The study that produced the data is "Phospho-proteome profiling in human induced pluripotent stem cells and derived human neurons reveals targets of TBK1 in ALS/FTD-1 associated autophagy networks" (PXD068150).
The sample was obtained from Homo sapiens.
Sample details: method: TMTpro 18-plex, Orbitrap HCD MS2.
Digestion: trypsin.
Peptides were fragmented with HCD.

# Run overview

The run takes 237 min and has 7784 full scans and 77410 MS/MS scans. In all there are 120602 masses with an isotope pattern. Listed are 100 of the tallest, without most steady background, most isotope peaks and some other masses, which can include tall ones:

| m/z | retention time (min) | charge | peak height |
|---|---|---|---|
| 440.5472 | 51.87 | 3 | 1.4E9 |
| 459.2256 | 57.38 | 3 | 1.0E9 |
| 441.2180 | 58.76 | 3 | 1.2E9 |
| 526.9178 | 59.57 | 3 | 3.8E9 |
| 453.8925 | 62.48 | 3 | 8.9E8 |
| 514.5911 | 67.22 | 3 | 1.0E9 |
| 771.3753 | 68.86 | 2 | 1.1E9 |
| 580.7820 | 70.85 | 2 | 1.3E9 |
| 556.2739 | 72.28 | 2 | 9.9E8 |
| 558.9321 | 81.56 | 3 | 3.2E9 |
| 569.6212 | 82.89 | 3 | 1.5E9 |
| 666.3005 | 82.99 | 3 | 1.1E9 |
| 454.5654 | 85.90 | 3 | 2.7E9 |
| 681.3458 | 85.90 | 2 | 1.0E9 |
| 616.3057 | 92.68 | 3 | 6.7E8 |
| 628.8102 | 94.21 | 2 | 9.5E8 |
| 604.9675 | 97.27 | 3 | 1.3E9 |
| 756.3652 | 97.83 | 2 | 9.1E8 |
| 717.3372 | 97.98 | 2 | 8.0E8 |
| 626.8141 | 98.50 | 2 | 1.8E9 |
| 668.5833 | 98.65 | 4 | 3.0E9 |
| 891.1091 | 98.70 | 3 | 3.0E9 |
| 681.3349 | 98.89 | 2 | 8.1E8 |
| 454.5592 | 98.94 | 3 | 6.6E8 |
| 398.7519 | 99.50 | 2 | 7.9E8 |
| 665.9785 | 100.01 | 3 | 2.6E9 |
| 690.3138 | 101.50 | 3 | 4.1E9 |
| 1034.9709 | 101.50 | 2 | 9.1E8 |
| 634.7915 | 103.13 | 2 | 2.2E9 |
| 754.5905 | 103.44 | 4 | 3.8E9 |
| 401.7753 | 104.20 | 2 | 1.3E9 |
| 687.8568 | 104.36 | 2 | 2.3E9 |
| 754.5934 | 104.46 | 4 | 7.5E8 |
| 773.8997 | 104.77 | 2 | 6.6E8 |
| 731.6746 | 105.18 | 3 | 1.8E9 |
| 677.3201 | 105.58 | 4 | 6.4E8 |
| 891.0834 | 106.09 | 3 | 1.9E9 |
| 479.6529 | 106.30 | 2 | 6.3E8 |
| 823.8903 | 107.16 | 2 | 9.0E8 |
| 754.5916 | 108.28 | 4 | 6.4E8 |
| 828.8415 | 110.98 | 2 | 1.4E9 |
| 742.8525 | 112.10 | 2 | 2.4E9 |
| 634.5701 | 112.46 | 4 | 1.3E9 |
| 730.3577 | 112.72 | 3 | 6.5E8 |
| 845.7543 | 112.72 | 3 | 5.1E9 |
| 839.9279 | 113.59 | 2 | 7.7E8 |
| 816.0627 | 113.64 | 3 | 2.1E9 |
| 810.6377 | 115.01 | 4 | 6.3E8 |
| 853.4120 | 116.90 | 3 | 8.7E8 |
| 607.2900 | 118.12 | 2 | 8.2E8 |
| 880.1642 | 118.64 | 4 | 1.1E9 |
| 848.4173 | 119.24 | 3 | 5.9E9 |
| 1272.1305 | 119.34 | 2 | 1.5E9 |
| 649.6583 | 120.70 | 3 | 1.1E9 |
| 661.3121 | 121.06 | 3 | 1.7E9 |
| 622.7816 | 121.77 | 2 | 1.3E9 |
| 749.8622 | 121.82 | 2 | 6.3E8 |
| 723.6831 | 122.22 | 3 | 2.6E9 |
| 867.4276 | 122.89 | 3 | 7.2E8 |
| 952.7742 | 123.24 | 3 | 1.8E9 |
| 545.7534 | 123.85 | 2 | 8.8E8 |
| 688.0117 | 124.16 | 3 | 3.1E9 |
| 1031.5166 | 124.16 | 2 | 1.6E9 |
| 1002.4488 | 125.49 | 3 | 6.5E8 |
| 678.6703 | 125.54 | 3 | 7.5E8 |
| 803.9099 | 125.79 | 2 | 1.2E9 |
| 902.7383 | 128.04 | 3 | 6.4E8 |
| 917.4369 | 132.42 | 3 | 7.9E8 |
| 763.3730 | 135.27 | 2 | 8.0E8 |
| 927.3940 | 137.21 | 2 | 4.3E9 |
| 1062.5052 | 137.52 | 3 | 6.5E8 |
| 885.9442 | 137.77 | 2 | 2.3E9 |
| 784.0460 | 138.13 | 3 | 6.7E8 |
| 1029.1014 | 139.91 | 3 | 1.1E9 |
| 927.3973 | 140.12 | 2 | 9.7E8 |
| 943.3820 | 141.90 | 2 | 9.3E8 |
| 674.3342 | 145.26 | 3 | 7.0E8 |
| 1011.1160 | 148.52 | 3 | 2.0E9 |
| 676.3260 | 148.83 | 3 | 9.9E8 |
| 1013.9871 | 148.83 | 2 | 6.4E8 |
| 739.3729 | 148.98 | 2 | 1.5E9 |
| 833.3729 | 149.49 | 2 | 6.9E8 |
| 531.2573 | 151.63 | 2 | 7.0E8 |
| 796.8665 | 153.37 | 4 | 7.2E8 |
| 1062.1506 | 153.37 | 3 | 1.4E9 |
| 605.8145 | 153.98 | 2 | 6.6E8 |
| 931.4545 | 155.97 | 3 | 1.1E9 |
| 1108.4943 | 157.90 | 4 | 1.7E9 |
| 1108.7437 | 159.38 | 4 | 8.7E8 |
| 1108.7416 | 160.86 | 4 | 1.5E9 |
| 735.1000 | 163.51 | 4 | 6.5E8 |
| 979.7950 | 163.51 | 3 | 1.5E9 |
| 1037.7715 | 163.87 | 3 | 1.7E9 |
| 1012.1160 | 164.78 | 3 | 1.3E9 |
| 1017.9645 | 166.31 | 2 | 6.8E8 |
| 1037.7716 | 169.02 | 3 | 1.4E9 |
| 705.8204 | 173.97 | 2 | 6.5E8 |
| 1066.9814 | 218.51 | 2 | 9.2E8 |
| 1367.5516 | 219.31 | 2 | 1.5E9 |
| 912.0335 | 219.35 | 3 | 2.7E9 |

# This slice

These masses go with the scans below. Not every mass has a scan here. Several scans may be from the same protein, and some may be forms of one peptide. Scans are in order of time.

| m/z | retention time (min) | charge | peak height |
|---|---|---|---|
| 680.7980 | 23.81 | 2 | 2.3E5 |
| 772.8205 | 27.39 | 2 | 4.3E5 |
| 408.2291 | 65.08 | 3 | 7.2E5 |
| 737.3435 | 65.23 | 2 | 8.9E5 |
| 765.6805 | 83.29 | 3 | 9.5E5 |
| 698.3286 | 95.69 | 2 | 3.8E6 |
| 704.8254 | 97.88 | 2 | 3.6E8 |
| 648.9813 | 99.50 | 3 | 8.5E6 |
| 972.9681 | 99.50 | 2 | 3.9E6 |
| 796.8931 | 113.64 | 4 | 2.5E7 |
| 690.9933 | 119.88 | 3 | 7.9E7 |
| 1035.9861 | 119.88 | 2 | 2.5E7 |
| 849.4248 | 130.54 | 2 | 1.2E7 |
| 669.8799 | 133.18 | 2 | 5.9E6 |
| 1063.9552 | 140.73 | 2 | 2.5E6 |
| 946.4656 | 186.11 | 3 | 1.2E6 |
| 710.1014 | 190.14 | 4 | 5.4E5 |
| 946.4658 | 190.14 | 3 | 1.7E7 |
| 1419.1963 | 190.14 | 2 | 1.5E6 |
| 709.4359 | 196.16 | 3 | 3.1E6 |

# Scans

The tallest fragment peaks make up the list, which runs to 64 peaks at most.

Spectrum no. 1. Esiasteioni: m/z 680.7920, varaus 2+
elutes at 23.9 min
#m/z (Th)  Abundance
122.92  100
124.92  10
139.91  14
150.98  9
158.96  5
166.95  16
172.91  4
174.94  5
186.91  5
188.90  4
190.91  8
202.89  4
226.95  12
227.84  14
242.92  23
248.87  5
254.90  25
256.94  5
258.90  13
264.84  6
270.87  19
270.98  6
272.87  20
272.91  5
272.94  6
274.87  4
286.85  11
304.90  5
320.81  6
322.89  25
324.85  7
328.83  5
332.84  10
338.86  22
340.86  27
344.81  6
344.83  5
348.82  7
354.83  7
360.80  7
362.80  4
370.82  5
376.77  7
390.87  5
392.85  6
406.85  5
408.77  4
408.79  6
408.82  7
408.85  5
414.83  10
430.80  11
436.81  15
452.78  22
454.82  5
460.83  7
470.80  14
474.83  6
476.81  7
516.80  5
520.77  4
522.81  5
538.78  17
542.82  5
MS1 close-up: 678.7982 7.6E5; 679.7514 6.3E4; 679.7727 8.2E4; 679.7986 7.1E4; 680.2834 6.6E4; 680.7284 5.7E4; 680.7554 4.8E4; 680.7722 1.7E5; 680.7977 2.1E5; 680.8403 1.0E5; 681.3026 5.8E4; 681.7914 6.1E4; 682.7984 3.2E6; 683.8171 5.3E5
Assigned peaks: none
Peptide: unassigned

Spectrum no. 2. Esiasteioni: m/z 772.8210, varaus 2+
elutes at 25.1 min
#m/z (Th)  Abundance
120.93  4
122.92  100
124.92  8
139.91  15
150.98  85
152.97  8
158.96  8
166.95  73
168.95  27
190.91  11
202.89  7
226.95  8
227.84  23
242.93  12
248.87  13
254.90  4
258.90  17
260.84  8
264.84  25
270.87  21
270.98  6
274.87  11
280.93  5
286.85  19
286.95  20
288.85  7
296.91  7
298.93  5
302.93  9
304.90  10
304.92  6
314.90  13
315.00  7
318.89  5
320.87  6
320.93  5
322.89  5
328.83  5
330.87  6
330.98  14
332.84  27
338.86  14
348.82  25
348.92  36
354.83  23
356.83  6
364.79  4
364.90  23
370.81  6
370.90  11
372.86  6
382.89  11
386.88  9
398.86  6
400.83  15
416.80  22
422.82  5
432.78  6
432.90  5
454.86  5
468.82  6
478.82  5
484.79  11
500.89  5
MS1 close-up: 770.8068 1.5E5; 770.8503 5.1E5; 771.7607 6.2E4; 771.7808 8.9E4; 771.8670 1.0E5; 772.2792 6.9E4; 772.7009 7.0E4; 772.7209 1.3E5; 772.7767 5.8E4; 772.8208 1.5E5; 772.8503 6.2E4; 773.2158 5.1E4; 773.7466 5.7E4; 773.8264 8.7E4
Assigned peaks: none
Peptide: unidentified

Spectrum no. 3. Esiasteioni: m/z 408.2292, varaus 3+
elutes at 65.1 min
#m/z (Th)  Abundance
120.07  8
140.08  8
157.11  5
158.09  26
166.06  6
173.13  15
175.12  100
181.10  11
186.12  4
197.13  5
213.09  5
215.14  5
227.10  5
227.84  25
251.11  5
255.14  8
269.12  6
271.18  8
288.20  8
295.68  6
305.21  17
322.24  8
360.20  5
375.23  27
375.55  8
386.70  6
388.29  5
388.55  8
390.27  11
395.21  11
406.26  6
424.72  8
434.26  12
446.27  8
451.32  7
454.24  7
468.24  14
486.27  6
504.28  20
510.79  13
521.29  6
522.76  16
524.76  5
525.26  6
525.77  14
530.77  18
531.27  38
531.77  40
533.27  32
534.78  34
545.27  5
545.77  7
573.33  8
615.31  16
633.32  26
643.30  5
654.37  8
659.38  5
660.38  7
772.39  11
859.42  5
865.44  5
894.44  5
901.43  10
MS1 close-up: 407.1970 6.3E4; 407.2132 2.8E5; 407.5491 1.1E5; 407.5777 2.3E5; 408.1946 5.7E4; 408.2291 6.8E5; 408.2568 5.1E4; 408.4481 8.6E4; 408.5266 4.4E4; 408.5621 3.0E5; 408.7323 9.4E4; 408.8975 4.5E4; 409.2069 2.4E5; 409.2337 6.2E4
Assigned peaks: 175.12 y1, 288.20 y2, 375.23 y3, 504.28 y4, 633.32 y5, 395.21 y6(2+), 434.26 b1, 295.68 b2(2+), 360.20 b3(2+), 424.72 b4(2+), 468.24 b5(2+), 157.11 y1-H2O, 158.09 y1-NH3, 271.18 y2-NH3, 486.27 y4-H2O, 615.31 y5-H2O, 772.39 y6-NH3, 386.70 y6-NH3(2+), 573.33 b2-NH3, 406.26 a1, 305.21 tag ion
Peptide: [+304.2071]-EREESLR (0.99)
From: NF-kappa-B-activating protein (NKAP, Q8N5F7) (or a close relative)

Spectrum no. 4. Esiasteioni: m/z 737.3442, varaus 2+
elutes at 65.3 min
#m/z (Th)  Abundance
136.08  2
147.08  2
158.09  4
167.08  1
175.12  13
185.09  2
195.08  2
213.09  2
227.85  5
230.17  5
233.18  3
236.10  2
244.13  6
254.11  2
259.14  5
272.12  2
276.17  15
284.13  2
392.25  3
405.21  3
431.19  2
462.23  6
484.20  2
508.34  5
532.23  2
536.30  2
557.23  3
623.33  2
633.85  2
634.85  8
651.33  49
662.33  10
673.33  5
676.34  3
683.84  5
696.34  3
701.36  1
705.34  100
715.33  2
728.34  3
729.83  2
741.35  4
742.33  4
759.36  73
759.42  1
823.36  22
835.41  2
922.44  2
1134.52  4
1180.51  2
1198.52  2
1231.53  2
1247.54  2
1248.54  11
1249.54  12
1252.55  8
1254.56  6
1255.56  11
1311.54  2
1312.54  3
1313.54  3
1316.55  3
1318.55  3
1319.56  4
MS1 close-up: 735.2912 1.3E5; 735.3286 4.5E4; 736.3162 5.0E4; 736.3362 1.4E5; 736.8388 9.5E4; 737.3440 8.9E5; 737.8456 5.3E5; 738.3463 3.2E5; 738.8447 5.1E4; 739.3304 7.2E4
Assigned peaks: 175.12 y1, 276.17 y2, 405.21 y3, 823.36 y7, 392.25 b1, 536.30 b3, 651.33 b4, 835.41 b6, 922.44 b7, 1198.52 b9, 158.09 y1-NH3, 259.14 y2-NH3, 759.36 y7-CH4SO, 1134.52 b9-CH4SO, 1180.51 b9-H2O, 623.33 a4, 705.34 parent-CH4SO(2+), 728.34 parent-H2O(2+), 254.11 internal PSS-H2O, 272.12 internal PSS
Peptide: [+304.2071]-SGSDPSSM[+15.9949]ETR (0.99)
From: Glutaryl-CoA dehydrogenase, mitochondrial (GCDH, Q92947)

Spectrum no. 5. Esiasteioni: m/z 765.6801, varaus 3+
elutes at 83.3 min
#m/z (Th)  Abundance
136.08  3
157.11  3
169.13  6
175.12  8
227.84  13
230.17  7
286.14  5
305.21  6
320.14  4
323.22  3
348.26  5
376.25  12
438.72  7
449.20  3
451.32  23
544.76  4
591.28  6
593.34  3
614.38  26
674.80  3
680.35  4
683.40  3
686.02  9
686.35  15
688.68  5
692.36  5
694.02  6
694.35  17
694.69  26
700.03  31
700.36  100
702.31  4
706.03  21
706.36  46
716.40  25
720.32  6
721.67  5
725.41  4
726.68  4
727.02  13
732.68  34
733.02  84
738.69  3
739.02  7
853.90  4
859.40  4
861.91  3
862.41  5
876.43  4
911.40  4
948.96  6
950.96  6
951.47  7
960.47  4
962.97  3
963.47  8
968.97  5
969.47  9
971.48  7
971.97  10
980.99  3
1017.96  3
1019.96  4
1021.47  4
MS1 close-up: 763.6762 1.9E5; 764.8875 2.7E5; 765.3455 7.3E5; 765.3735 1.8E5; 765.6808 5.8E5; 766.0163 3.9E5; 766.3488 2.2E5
Assigned peaks: 175.12 y1, 591.28 y7, 720.32 y8, 876.43 y9, 438.72 y9(2+), 544.76 y11(2+), 376.25 b1, 157.11 y1-H2O, 702.31 y8-H2O, 859.40 y9-NH3, 348.26 a1, 732.68 parent-H3PO4(3+), 305.21 tag ion, 733.02 parent-H3PO4(3+) iso1
Peptide: [+304.2071]-APVS[+79.9663]GSRS[+79.9663]PDREASGSGGR via the M+1 peak (0.45); alternatively [+304.2071]-APVSGS[+79.9663]RS[+79.9663]PDREASGSGGR via the M+1 peak (0.35); alternatively [+304.2071]-APVS[+79.9663]GS[+79.9663]RSPDREASGSGGR via the M+1 peak (0.10)
From: NF-kappa-B-activating protein (NKAP, Q8N5F7)

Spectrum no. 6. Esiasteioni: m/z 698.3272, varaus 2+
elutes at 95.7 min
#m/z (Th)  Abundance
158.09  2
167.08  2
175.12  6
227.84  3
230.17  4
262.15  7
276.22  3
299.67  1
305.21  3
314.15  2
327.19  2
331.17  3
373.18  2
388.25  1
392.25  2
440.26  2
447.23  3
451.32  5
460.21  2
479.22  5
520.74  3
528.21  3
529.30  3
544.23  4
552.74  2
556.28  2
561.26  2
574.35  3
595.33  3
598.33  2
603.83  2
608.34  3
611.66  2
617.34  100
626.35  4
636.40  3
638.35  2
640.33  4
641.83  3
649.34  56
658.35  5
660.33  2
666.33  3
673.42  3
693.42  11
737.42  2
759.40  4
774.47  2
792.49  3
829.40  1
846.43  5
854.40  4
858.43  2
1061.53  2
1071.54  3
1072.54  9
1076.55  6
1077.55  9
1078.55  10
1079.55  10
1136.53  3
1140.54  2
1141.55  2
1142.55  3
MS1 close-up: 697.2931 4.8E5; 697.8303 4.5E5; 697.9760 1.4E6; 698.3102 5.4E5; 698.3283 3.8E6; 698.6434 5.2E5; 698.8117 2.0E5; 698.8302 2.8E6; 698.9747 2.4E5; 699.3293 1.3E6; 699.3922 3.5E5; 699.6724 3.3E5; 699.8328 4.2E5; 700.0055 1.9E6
Assigned peaks: 175.12 y1, 262.15 y2, 638.35 b3, 737.42 b4, 158.09 y1-NH3, 331.17 y3-H3PO4, 460.21 y4-H3PO4, 561.26 y5-H3PO4, 660.33 y6-H3PO4, 759.40 y7-H3PO4, 846.43 y8-H3PO4, 574.35 b3-CH4SO, 673.42 b4-CH4SO, 774.47 b5-CH4SO, 649.34 parent-H3PO4(2+), 666.33 parent-CH4SO(2+), 305.21 tag ion
Peptide: [+304.2071]-M[+15.9949]SVVTES[+79.9663]SR (0.85)
From: Histone-lysine N-methyltransferase SETDB1 (SETDB1, Q15047)

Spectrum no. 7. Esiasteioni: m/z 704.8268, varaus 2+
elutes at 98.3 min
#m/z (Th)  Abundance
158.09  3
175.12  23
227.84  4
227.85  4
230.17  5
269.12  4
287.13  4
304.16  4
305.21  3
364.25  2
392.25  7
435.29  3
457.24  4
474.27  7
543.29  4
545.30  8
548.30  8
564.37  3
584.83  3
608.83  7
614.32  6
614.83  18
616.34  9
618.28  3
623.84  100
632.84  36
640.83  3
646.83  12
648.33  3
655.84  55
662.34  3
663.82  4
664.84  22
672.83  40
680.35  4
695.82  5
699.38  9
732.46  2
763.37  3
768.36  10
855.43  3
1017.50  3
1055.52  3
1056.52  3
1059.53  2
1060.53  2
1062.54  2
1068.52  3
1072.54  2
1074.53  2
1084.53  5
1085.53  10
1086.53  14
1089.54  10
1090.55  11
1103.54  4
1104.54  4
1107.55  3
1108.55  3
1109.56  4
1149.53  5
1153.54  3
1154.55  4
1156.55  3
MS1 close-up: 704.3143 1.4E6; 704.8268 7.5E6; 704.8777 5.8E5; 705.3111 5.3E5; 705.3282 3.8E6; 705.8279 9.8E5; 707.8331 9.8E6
Assigned peaks: 175.12 y1, 304.16 y2, 474.27 y4, 545.30 y5, 616.34 y6, 763.37 y7, 392.25 b1, 158.09 y1-NH3, 287.13 y2-NH3, 457.24 y4-NH3, 699.38 y7-CH4SO, 548.30 b3-H3PO4, 364.25 a1, 618.28 a3, 655.84 parent-H3PO4(2+), 672.83 parent-CH4SO(2+), 695.82 parent-H2O(2+), 305.21 tag ion
Peptide: [+304.2071]-SSS[+79.9663]M[+15.9949]AAGLER (0.60); alternatively [+304.2071]-SS[+79.9663]SM[+15.9949]AAGLER (0.40)
From: BAR/IMD domain-containing adapter protein 2 (BAIAP2, Q9UQB8)

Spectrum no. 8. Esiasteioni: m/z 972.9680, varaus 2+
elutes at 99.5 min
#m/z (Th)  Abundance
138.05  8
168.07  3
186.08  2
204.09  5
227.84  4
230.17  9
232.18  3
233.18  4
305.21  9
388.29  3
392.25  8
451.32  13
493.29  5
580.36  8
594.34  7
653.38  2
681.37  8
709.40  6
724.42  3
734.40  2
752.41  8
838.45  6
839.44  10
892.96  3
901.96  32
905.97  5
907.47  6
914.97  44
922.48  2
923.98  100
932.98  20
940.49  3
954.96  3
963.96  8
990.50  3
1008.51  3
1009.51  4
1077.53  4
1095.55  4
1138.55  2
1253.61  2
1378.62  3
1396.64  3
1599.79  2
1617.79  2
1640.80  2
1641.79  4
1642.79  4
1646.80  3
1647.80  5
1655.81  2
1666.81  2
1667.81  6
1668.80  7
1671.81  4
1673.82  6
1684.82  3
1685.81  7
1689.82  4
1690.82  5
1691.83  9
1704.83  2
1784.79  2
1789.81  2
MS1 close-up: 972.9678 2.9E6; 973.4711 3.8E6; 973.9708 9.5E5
Assigned peaks: 451.32 y1, 580.36 y2, 709.40 y3, 838.45 y4, 392.25 b1, 493.29 b2, 594.34 b3, 681.37 b4, 752.41 b5, 839.44 b6, 940.49 b7, 907.47 y5-H3PO4, 1008.51 y6-H3PO4, 1095.55 y7-H3PO4, 1253.61 y9-H3PO4, 734.40 b5-H2O, 922.48 b7-H2O, 1009.51 b8-H3PO4, 1138.55 b9-H3PO4, 1396.64 b11-H3PO4, 653.38 a4, 724.42 a5, 923.98 parent-H3PO4(2+), 963.96 parent-H2O(2+), 305.21 tag ion
Peptide: [+304.2071]-STTSASTS[+79.9663]EEEK[+304.2071] (0.98)
From: NF-kappa-B-activating protein (NKAP, Q8N5F7)

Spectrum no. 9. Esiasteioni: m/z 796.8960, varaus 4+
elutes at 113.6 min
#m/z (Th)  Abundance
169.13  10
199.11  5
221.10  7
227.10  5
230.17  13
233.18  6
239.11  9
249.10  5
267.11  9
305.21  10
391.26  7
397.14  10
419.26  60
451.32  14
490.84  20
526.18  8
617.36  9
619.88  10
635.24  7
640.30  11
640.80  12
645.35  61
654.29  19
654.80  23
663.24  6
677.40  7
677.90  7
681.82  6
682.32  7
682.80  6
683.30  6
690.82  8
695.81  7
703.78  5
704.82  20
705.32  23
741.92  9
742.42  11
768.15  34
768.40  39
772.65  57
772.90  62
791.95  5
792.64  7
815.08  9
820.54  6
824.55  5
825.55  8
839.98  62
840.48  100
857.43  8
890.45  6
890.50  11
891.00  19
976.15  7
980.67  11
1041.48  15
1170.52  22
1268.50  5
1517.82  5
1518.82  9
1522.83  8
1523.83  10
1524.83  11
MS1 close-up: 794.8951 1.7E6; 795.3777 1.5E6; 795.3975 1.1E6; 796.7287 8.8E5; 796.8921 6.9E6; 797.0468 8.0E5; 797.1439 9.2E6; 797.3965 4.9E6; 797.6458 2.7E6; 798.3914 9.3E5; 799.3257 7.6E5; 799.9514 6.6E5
Assigned peaks: 451.32 y1, 980.67 y3, 490.84 y3(2+), 619.88 y5(2+), 677.40 y6(2+), 741.92 y7(2+), 839.98 y9(2+), 890.50 y10(2+), 419.26 b1, 645.35 b3, 857.43 b5, 1268.50 b8, 1041.48 b7-H3PO4, 1170.52 b8-H3PO4, 654.29 b9-H3PO4(2+), 704.82 b10-H3PO4(2+), 391.26 a1, 617.36 a3, 792.64 parent-NH3(4+), 305.21 tag ion, 654.80 b9-H3PO4(2+) iso1, 677.90 y6(2+) iso1, 705.32 b10-H3PO4(2+) iso1, 742.42 y7(2+) iso1, 840.48 y9(2+) iso1, 891.00 y10(2+) iso1
Peptide: [+304.2071]-NPEPDS[+79.9663]DEHTPVEDEEPK[+304.2071]K[+304.2071] (0.99)
From: NF-kappa-B-activating protein (NKAP, Q8N5F7)

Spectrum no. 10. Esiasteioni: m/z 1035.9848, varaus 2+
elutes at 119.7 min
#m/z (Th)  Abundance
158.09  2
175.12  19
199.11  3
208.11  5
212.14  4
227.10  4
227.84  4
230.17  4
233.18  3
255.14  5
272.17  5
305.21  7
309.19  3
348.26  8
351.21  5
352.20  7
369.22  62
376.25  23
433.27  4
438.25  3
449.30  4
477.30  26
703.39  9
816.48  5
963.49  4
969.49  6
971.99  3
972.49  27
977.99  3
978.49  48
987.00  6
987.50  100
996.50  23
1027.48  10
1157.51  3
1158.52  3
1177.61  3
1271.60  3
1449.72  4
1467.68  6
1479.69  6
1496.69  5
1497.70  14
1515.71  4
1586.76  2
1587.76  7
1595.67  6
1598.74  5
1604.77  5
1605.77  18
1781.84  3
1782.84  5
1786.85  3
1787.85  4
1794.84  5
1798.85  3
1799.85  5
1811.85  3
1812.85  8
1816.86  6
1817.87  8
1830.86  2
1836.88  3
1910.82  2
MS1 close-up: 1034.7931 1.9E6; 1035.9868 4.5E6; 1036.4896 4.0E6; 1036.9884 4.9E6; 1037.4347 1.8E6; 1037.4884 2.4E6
Assigned peaks: 175.12 y1, 272.17 y2, 369.22 y3, 376.25 b1, 477.30 b2, 703.39 b4, 816.48 b5, 158.09 y1-NH3, 255.14 y2-NH3, 351.21 y3-H2O, 352.20 y3-NH3, 438.25 y4-H3PO4, 1157.51 y12-H3PO4, 1496.69 y15-H3PO4, 1604.77 b14-H3PO4, 348.26 a1, 449.30 a2, 987.00 parent-H3PO4(2+), 1027.48 parent-NH3(2+), 305.21 tag ion, 1158.52 y12-H3PO4 iso1
Peptide: [+304.2071]-ATPELGSSENSASS[+79.9663]PPR (0.90)
From: Fanconi anemia group J protein (BRIP1, Q9BX63)

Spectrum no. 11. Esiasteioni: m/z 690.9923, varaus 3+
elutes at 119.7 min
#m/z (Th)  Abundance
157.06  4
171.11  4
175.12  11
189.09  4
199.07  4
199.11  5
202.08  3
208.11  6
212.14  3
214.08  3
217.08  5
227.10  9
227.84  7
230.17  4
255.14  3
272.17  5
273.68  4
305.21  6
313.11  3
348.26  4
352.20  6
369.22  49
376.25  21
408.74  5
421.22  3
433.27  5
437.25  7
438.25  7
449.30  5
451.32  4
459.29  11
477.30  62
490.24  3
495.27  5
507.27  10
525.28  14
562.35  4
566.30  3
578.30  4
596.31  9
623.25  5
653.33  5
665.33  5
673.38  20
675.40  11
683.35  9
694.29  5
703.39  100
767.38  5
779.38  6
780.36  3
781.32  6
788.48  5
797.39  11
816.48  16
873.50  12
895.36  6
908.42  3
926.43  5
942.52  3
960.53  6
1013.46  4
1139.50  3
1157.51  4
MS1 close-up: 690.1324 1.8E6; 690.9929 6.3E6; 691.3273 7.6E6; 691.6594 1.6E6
The same neutral mass as scan 10, in a different charge state and at about the same time. Shared peaks include scan 10's b1, b2, b4, b5, y1, y2 and y3.
Assigned peaks: 175.12 y1, 272.17 y2, 369.22 y3, 623.25 y5, 694.29 y6, 781.32 y7, 895.36 y8, 376.25 b1, 477.30 b2, 703.39 b4, 816.48 b5, 873.50 b6, 960.53 b7, 255.14 y2-NH3, 352.20 y3-NH3, 438.25 y4-H3PO4, 525.28 y5-H3PO4, 596.31 y6-H3PO4, 683.35 y7-H3PO4, 797.39 y8-H3PO4, 926.43 y9-H3PO4, 1013.46 y10-H3PO4, 1157.51 y12-H3PO4, 459.29 b2-H2O, 942.52 b7-H2O, 348.26 a1, 449.30 a2, 675.40 a4, 788.48 a5, 171.11 internal LG, 189.09 internal SE-CO, 199.07 internal SE-H2O, 199.11 internal TP, 202.08 internal NS, 217.08 internal SE, 227.10 internal PE, 305.21 tag ion
Peptide: [+304.2071]-ATPELGSSENSASS[+79.9663]PPR (0.98)
From: Fanconi anemia group J protein (BRIP1, Q9BX63)

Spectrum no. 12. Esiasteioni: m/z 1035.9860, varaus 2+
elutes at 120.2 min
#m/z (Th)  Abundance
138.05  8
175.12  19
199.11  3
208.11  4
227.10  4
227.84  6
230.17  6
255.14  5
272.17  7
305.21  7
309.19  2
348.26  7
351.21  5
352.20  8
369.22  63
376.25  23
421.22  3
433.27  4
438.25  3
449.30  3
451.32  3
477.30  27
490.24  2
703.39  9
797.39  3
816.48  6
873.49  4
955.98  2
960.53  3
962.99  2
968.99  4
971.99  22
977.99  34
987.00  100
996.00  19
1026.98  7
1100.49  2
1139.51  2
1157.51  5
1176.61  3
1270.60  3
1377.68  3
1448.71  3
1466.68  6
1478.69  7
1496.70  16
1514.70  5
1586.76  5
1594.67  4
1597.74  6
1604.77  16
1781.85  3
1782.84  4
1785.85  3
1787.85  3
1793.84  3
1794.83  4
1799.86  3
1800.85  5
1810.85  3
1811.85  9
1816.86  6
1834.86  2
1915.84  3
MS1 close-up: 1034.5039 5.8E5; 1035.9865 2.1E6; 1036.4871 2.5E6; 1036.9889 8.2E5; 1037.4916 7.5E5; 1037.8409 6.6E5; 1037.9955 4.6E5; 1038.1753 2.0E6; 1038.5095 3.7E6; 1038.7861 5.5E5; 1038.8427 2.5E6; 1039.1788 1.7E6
Same neutral mass as scan 11, in a different charge state. The peaks in common include that scan's b2, b4, b5, b6, b7, y1, y2 and y3.
Assigned peaks: 175.12 y1, 272.17 y2, 369.22 y3, 1594.67 y15, 376.25 b1, 477.30 b2, 703.39 b4, 816.48 b5, 873.49 b6, 960.53 b7, 1176.61 b9, 1377.68 b11, 1448.71 b12, 255.14 y2-NH3, 351.21 y3-H2O, 352.20 y3-NH3, 438.25 y4-H3PO4, 797.39 y8-H3PO4, 1100.49 y11-H3PO4, 1157.51 y12-H3PO4, 1270.60 y13-H3PO4, 1496.70 y15-H3PO4, 1597.74 y16-H3PO4, 1604.77 b14-H3PO4, 348.26 a1, 449.30 a2, 987.00 parent-H3PO4(2+), 1026.98 parent-H2O(2+), 199.11 internal TP, 227.10 internal PE, 305.21 tag ion
Peptide: [+304.2071]-ATPELGSSENSASS[+79.9663]PPR (0.98)
From: Fanconi anemia group J protein (BRIP1, Q9BX63)

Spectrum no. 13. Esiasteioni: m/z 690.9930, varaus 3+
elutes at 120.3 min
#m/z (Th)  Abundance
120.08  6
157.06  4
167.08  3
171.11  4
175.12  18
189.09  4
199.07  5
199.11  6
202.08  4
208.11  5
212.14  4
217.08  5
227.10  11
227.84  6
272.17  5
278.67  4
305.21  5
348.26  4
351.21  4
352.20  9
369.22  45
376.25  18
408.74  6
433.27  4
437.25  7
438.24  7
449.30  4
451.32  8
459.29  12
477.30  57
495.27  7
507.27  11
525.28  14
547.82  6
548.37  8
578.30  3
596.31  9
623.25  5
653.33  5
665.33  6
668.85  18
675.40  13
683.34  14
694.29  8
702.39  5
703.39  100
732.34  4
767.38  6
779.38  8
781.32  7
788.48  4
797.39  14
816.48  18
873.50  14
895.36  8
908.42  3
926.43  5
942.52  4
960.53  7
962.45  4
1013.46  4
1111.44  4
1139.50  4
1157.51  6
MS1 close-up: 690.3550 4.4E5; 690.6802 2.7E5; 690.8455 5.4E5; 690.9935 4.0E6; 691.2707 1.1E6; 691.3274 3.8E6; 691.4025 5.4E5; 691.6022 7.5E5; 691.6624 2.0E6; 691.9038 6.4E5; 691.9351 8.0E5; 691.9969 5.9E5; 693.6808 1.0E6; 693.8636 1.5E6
Same neutral mass as scan 12, in a different charge state and at about the same time. Recurring here: that scan's b2, b4, b5, b6, b7, y1, y2 and y3.
Assigned peaks: 175.12 y1, 272.17 y2, 369.22 y3, 623.25 y5, 694.29 y6, 781.32 y7, 895.36 y8, 1111.44 y10, 376.25 b1, 477.30 b2, 703.39 b4, 816.48 b5, 873.50 b6, 960.53 b7, 351.21 y3-H2O, 352.20 y3-NH3, 438.24 y4-H3PO4, 525.28 y5-H3PO4, 596.31 y6-H3PO4, 683.34 y7-H3PO4, 797.39 y8-H3PO4, 926.43 y9-H3PO4, 1013.46 y10-H3PO4, 1157.51 y12-H3PO4, 459.29 b2-H2O, 942.52 b7-H2O, 348.26 a1, 449.30 a2, 675.40 a4, 788.48 a5, 171.11 internal LG, 189.09 internal SE-CO, 199.07 internal SE-H2O, 199.11 internal TP, 202.08 internal NS, 217.08 internal SE, 227.10 internal PE, 305.21 tag ion
Peptide: [+304.2071]-ATPELGSSENSASS[+79.9663]PPR (0.98)
From: Fanconi anemia group J protein (BRIP1, Q9BX63)

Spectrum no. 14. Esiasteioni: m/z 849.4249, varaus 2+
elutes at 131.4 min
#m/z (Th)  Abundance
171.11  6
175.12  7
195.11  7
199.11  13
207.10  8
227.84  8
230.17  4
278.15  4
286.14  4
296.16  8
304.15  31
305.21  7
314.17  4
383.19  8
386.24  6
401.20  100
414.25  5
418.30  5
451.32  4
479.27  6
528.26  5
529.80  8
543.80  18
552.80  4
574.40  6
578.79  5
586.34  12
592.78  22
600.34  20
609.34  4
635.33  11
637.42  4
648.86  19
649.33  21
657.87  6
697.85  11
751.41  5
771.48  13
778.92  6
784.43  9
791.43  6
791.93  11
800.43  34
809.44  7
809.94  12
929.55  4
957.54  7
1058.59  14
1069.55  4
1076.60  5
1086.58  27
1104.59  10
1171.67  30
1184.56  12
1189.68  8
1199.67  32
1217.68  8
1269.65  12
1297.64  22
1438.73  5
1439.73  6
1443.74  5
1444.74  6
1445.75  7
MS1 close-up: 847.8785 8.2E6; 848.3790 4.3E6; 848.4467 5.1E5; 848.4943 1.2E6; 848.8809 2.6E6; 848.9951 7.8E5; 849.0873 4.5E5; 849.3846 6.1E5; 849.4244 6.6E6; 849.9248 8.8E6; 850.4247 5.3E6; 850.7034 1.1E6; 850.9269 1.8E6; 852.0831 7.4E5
Assigned peaks: 207.10 y2, 304.15 y3, 401.20 y4, 418.30 b1, 574.40 b2, 528.26 b6(2+), 1184.56 b7, 592.78 b7(2+), 1297.64 b8, 649.33 b8(2+), 697.85 b9(2+), 286.14 y3-H2O, 383.19 y4-H2O, 771.48 b4-H3PO4, 957.54 b6-H3PO4, 479.27 b6-H3PO4(2+), 1086.58 b7-H3PO4, 543.80 b7-H3PO4(2+), 1199.67 b8-H3PO4, 600.34 b8-H3PO4(2+), 648.86 b9-H3PO4(2+), 1269.65 a8, 800.43 parent-H3PO4(2+), 171.11 internal PT-CO, 195.11 internal PP, 199.11 internal PT, 278.15 internal PPT-H2O, 296.16 internal PPT, 305.21 tag ion
Peptide: [+304.2071]-LRQS[+79.9663]GEELPPTS (0.99)
From: Sperm-associated antigen 7 (SPAG7, O75391)

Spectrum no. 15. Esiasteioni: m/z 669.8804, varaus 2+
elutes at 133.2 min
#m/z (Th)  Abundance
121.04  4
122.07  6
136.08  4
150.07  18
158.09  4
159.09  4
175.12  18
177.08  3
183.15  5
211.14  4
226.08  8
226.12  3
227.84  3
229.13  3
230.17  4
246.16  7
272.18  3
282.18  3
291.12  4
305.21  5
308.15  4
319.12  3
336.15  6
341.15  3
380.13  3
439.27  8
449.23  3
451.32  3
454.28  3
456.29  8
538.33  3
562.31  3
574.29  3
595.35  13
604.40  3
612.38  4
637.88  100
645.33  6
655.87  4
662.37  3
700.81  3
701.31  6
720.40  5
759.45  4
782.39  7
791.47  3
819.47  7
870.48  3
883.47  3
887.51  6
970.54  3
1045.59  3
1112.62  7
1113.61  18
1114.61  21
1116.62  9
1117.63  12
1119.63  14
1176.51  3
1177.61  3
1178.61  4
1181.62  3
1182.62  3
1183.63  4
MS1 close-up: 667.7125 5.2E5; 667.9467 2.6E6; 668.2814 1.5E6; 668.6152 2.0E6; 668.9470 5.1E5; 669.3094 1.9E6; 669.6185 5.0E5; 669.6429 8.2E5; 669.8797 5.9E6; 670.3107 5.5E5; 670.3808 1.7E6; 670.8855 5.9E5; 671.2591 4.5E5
Assigned peaks: 175.12 y1, 246.16 y2, 456.29 y4, 612.38 y6, 759.45 y7, 887.51 y8, 883.47 b5, 158.09 y1-NH3, 229.13 y2-NH3, 439.27 y4-NH3, 538.33 y5-NH3, 595.35 y6-NH3, 870.48 y8-NH3, 720.40 b4-CH4SO, 819.47 b5-CH4SO, 637.88 parent-CH4SO(2+), 305.21 tag ion
Peptide: [+304.2071]-M[+15.9949]QFGVPLAR (0.99)
From: Glutaryl-CoA dehydrogenase, mitochondrial (GCDH, Q92947)

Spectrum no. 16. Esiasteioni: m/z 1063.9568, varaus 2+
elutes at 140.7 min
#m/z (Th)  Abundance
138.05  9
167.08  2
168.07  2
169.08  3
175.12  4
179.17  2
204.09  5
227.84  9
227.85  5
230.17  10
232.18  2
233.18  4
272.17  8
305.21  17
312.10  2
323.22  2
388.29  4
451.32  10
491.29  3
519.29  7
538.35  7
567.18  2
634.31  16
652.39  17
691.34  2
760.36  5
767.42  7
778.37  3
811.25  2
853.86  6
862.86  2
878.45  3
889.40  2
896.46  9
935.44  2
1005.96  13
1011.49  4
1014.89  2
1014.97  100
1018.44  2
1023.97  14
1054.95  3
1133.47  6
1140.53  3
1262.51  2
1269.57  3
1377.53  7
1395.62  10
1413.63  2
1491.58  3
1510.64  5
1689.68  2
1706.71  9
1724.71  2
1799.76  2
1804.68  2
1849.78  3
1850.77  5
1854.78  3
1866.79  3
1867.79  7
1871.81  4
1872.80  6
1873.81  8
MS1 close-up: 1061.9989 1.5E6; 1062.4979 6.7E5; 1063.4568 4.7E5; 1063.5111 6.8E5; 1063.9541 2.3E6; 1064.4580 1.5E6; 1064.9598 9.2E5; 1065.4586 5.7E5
Assigned peaks: none
Peptide: not identified

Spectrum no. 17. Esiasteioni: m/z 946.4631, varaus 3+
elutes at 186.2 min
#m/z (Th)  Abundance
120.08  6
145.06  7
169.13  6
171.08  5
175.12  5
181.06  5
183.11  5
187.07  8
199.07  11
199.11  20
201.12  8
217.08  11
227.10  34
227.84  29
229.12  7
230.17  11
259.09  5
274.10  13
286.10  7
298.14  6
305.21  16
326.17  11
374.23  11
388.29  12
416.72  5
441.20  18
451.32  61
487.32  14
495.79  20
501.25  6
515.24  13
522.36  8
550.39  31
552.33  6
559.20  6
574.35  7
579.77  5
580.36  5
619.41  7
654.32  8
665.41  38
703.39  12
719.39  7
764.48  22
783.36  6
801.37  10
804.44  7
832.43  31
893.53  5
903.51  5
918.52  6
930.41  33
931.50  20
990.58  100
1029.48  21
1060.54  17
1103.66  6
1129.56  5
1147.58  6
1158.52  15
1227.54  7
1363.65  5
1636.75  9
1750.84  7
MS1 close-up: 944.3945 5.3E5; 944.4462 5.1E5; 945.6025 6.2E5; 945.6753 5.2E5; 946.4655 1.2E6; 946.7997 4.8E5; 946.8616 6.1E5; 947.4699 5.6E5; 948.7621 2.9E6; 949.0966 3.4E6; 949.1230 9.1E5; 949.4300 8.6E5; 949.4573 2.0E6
Assigned peaks: 451.32 y1, 550.39 y2, 665.41 y3, 764.48 y4, 893.53 y5, 990.58 y6, 495.79 y6(2+), 1103.66 y7, 552.33 y7(2+), 801.37 b4, 930.41 b5, 1029.48 b6, 1158.52 b7, 374.23 y4-NH3(2+), 487.32 b2-H3PO4, 574.35 b3-H3PO4, 654.32 b3-H2O, 703.39 b4-H3PO4, 783.36 b4-H2O, 832.43 b5-H3PO4, 931.50 b6-H3PO4, 1060.54 b7-H3PO4, 1147.58 b8-H3PO4, 1227.54 b8-H2O, 1363.65 b10-H3PO4, 1636.75 b13-H3PO4, 145.06 internal SG, 183.11 internal LS-H2O, 187.07 internal GE, 199.07 internal SE-H2O, 199.11 internal PE-CO, 201.12 internal LS, 217.08 internal SE, 227.10 internal PE, 229.12 internal EV, 259.09 internal EE, 274.10 internal ESG, 326.17 internal PEV, 441.20 internal PEVD, 305.21 tag ion
Peptide: [+304.2071]-S[+79.9663]LSEEVESSESGELPEVDVK[+304.2071] (0.99)
From: A-kinase anchor protein 11 (AKAP11, Q9UKA4)

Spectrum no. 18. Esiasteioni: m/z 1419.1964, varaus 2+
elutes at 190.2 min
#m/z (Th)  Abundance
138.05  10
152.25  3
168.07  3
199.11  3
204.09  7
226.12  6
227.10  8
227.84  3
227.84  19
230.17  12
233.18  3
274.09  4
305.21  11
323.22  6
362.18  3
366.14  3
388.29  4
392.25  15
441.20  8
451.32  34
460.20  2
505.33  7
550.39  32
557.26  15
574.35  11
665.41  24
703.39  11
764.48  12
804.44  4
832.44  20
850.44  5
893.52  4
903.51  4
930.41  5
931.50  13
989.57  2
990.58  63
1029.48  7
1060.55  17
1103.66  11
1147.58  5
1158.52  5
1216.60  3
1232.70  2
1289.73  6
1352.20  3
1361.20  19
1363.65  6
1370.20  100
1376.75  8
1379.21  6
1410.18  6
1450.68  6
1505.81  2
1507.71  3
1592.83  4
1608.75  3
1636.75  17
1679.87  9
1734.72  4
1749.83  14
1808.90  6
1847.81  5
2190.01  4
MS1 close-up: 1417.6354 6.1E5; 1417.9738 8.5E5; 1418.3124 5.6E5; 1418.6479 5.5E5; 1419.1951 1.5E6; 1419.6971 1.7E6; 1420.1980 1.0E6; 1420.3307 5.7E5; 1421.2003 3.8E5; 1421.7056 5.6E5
Same neutral mass as scan 17, in a different charge state, but 4 min later. A modification may sit on another residue here, which would move the fragments between the two sites. Shared peaks include scan 17's b7, y1, y2, y3, y4, y5, y6 and y7.
Assigned peaks: 451.32 y1, 550.39 y2, 665.41 y3, 764.48 y4, 893.52 y5, 990.58 y6, 1103.66 y7, 1232.70 y8, 1289.73 y9, 1376.75 y10, 1505.81 y11, 1592.83 y12, 1679.87 y13, 1808.90 y14, 392.25 b1, 505.33 b2, 930.41 b5, 1029.48 b6, 1158.52 b7, 1734.72 b13, 1847.81 b14, 574.35 b3-H3PO4, 703.39 b4-H3PO4, 832.44 b5-H3PO4, 931.50 b6-H3PO4, 1060.55 b7-H3PO4, 1147.58 b8-H3PO4, 1363.65 b10-H3PO4, 1450.68 b11-H3PO4, 1507.71 b12-H3PO4, 1636.75 b13-H3PO4, 1749.83 b14-H3PO4, 2190.01 b18-H3PO4, 1370.20 parent-H3PO4(2+), 1410.18 parent-H2O(2+), 199.11 internal PE-CO, 227.10 internal PE, 441.20 internal PEVD, 305.21 tag ion
Peptide: [+304.2071]-SLS[+79.9663]EEVESSESGELPEVDVK[+304.2071] (0.99)
From: A-kinase anchor protein 11 (AKAP11, Q9UKA4)

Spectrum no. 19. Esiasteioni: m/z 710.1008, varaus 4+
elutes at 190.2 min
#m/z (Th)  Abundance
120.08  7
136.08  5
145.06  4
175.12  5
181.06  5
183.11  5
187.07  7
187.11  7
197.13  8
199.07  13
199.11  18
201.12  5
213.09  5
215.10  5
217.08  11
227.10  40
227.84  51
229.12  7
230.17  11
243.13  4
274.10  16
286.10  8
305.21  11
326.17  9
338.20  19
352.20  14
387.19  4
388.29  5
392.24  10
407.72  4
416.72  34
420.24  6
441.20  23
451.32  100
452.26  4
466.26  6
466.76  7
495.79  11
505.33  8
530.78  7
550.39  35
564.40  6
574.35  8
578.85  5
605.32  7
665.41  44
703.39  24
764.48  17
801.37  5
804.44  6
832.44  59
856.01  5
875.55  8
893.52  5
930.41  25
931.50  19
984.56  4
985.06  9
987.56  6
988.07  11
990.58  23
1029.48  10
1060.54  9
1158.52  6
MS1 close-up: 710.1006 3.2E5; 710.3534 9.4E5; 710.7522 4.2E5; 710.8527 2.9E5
Same neutral mass as scan 18, at another charge and at about the same time. Recurring here: scan 18's b6, b7, y1, y2, y3, y4, y5 and y6.
Assigned peaks: 451.32 y1, 550.39 y2, 665.41 y3, 764.48 y4, 893.52 y5, 990.58 y6, 495.79 y6(2+), 392.24 b1, 505.33 b2, 801.37 b4, 930.41 b5, 1029.48 b6, 1158.52 b7, 574.35 b3-H3PO4, 703.39 b4-H3PO4, 832.44 b5-H3PO4, 931.50 b6-H3PO4, 1060.54 b7-H3PO4, 145.06 internal SG, 187.07 internal GE, 187.11 internal VD-CO, 199.07 internal ES-H2O, 199.11 internal PE-CO, 201.12 internal EV-CO, 215.10 internal VD, 217.08 internal ES, 227.10 internal PE, 229.12 internal EV, 243.13 internal EL, 274.10 internal ESG, 326.17 internal PEV, 387.19 internal SGEL, 441.20 internal PEVD, 305.21 tag ion
Peptide: [+304.2071]-SLS[+79.9663]EEVESSESGELPEVDVK[+304.2071] (0.99)
From: A-kinase anchor protein 11 (AKAP11, Q9UKA4)

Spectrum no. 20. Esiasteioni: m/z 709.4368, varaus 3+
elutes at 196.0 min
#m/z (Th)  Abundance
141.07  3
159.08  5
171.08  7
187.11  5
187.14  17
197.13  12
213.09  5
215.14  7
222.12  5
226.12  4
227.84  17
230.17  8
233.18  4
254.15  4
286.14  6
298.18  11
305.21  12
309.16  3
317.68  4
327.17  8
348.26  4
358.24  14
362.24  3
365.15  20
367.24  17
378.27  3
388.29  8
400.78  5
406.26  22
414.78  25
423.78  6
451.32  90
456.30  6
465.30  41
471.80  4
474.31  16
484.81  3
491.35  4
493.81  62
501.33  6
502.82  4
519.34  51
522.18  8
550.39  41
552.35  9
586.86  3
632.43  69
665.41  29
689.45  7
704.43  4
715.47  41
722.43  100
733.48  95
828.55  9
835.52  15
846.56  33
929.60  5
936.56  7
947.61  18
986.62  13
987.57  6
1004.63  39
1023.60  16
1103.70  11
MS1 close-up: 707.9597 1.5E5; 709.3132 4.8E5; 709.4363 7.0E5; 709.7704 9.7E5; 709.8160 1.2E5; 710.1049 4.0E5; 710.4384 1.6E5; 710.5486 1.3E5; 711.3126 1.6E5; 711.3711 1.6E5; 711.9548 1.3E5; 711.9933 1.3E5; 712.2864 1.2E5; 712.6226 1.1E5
Assigned peaks: 451.32 y1, 550.39 y2, 665.41 y3, 722.43 y4, 835.52 y5, 936.56 y6, 1023.60 y7, 406.26 b1, 519.34 b2, 632.43 b3, 733.48 b4, 846.56 b5, 947.61 b6, 1004.63 b7, 1103.70 b8, 704.43 y4-H2O, 501.33 b2-H2O, 715.47 b4-H2O, 828.55 b5-H2O, 929.60 b6-H2O, 986.62 b7-H2O, 378.27 a1, 491.35 a2, 141.07 internal TG-H2O, 159.08 internal TG, 187.11 internal VS, 187.14 internal LT-CO, 197.13 internal LT-H2O, 215.14 internal LT, 286.14 internal LGD, 305.21 tag ion
Peptide: [+304.2071]-TILTLTGVSTLGDVK[+304.2071] (0.99)
From: Glycerol-3-phosphate phosphatase (PGP, A6NDG6)

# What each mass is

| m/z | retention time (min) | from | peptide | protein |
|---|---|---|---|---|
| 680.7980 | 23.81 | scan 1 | not assigned | - |
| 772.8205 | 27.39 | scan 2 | not assigned | - |
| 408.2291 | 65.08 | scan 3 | [+304.2071]-EREESLR | NKAP (or a close relative) |
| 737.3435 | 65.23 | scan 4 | [+304.2071]-SGSDPSSM[+15.9949]ETR | GCDH |
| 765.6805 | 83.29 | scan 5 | [+304.2071]-APVS[+79.9663]GSRS[+79.9663]PDREASGSGGR via the M+1 peak (site uncertain) | NKAP |
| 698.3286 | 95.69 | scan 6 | [+304.2071]-M[+15.9949]SVVTES[+79.9663]SR | SETDB1 |
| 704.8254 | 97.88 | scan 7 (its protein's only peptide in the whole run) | [+304.2071]-SSS[+79.9663]M[+15.9949]AAGLER (site uncertain) | BAIAP2 (rests on one peptide) |
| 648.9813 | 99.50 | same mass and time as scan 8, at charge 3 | [+304.2071]-STTSASTS[+79.9663]EEEK[+304.2071] | NKAP |
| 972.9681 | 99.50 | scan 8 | [+304.2071]-STTSASTS[+79.9663]EEEK[+304.2071] | NKAP |
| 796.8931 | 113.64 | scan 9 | [+304.2071]-NPEPDS[+79.9663]DEHTPVEDEEPK[+304.2071]K[+304.2071] | NKAP |
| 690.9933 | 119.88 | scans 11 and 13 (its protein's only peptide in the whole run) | [+304.2071]-ATPELGSSENSASS[+79.9663]PPR | BRIP1 (rests on one peptide) |
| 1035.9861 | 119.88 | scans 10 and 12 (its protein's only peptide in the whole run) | [+304.2071]-ATPELGSSENSASS[+79.9663]PPR | BRIP1 (rests on one peptide) |
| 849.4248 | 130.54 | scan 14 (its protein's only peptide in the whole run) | [+304.2071]-LRQS[+79.9663]GEELPPTS | SPAG7 (rests on one peptide) |
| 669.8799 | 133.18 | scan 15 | [+304.2071]-M[+15.9949]QFGVPLAR | GCDH |
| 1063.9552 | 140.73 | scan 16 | not assigned | - |
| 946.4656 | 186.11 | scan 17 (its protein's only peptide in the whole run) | [+304.2071]-S[+79.9663]LSEEVESSESGELPEVDVK[+304.2071] | AKAP11 (rests on one peptide) |
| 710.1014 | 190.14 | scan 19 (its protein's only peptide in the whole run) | [+304.2071]-SLS[+79.9663]EEVESSESGELPEVDVK[+304.2071] | AKAP11 (rests on one peptide) |
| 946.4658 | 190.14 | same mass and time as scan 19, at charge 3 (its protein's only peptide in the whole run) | [+304.2071]-SLS[+79.9663]EEVESSESGELPEVDVK[+304.2071] | AKAP11 (rests on one peptide) |
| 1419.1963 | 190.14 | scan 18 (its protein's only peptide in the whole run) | [+304.2071]-SLS[+79.9663]EEVESSESGELPEVDVK[+304.2071] | AKAP11 (rests on one peptide) |
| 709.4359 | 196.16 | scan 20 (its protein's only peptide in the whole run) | [+304.2071]-TILTLTGVSTLGDVK[+304.2071] | PGP (rests on one peptide) |

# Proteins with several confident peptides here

- Scans 3, 5, 8 and 9: 4 peptides of NF-kappa-B-activating protein (NKAP, Q8N5F7). These scans cover residues 2-20, 121-127 and 152-182 of its 415 residues. 1 of the peptides could also come from a close relative.
- Scans 4 and 15: 2 peptides of Glutaryl-CoA dehydrogenase, mitochondrial (GCDH, Q92947). These scans cover residues 184-194 and 320-328 of its 438 residues.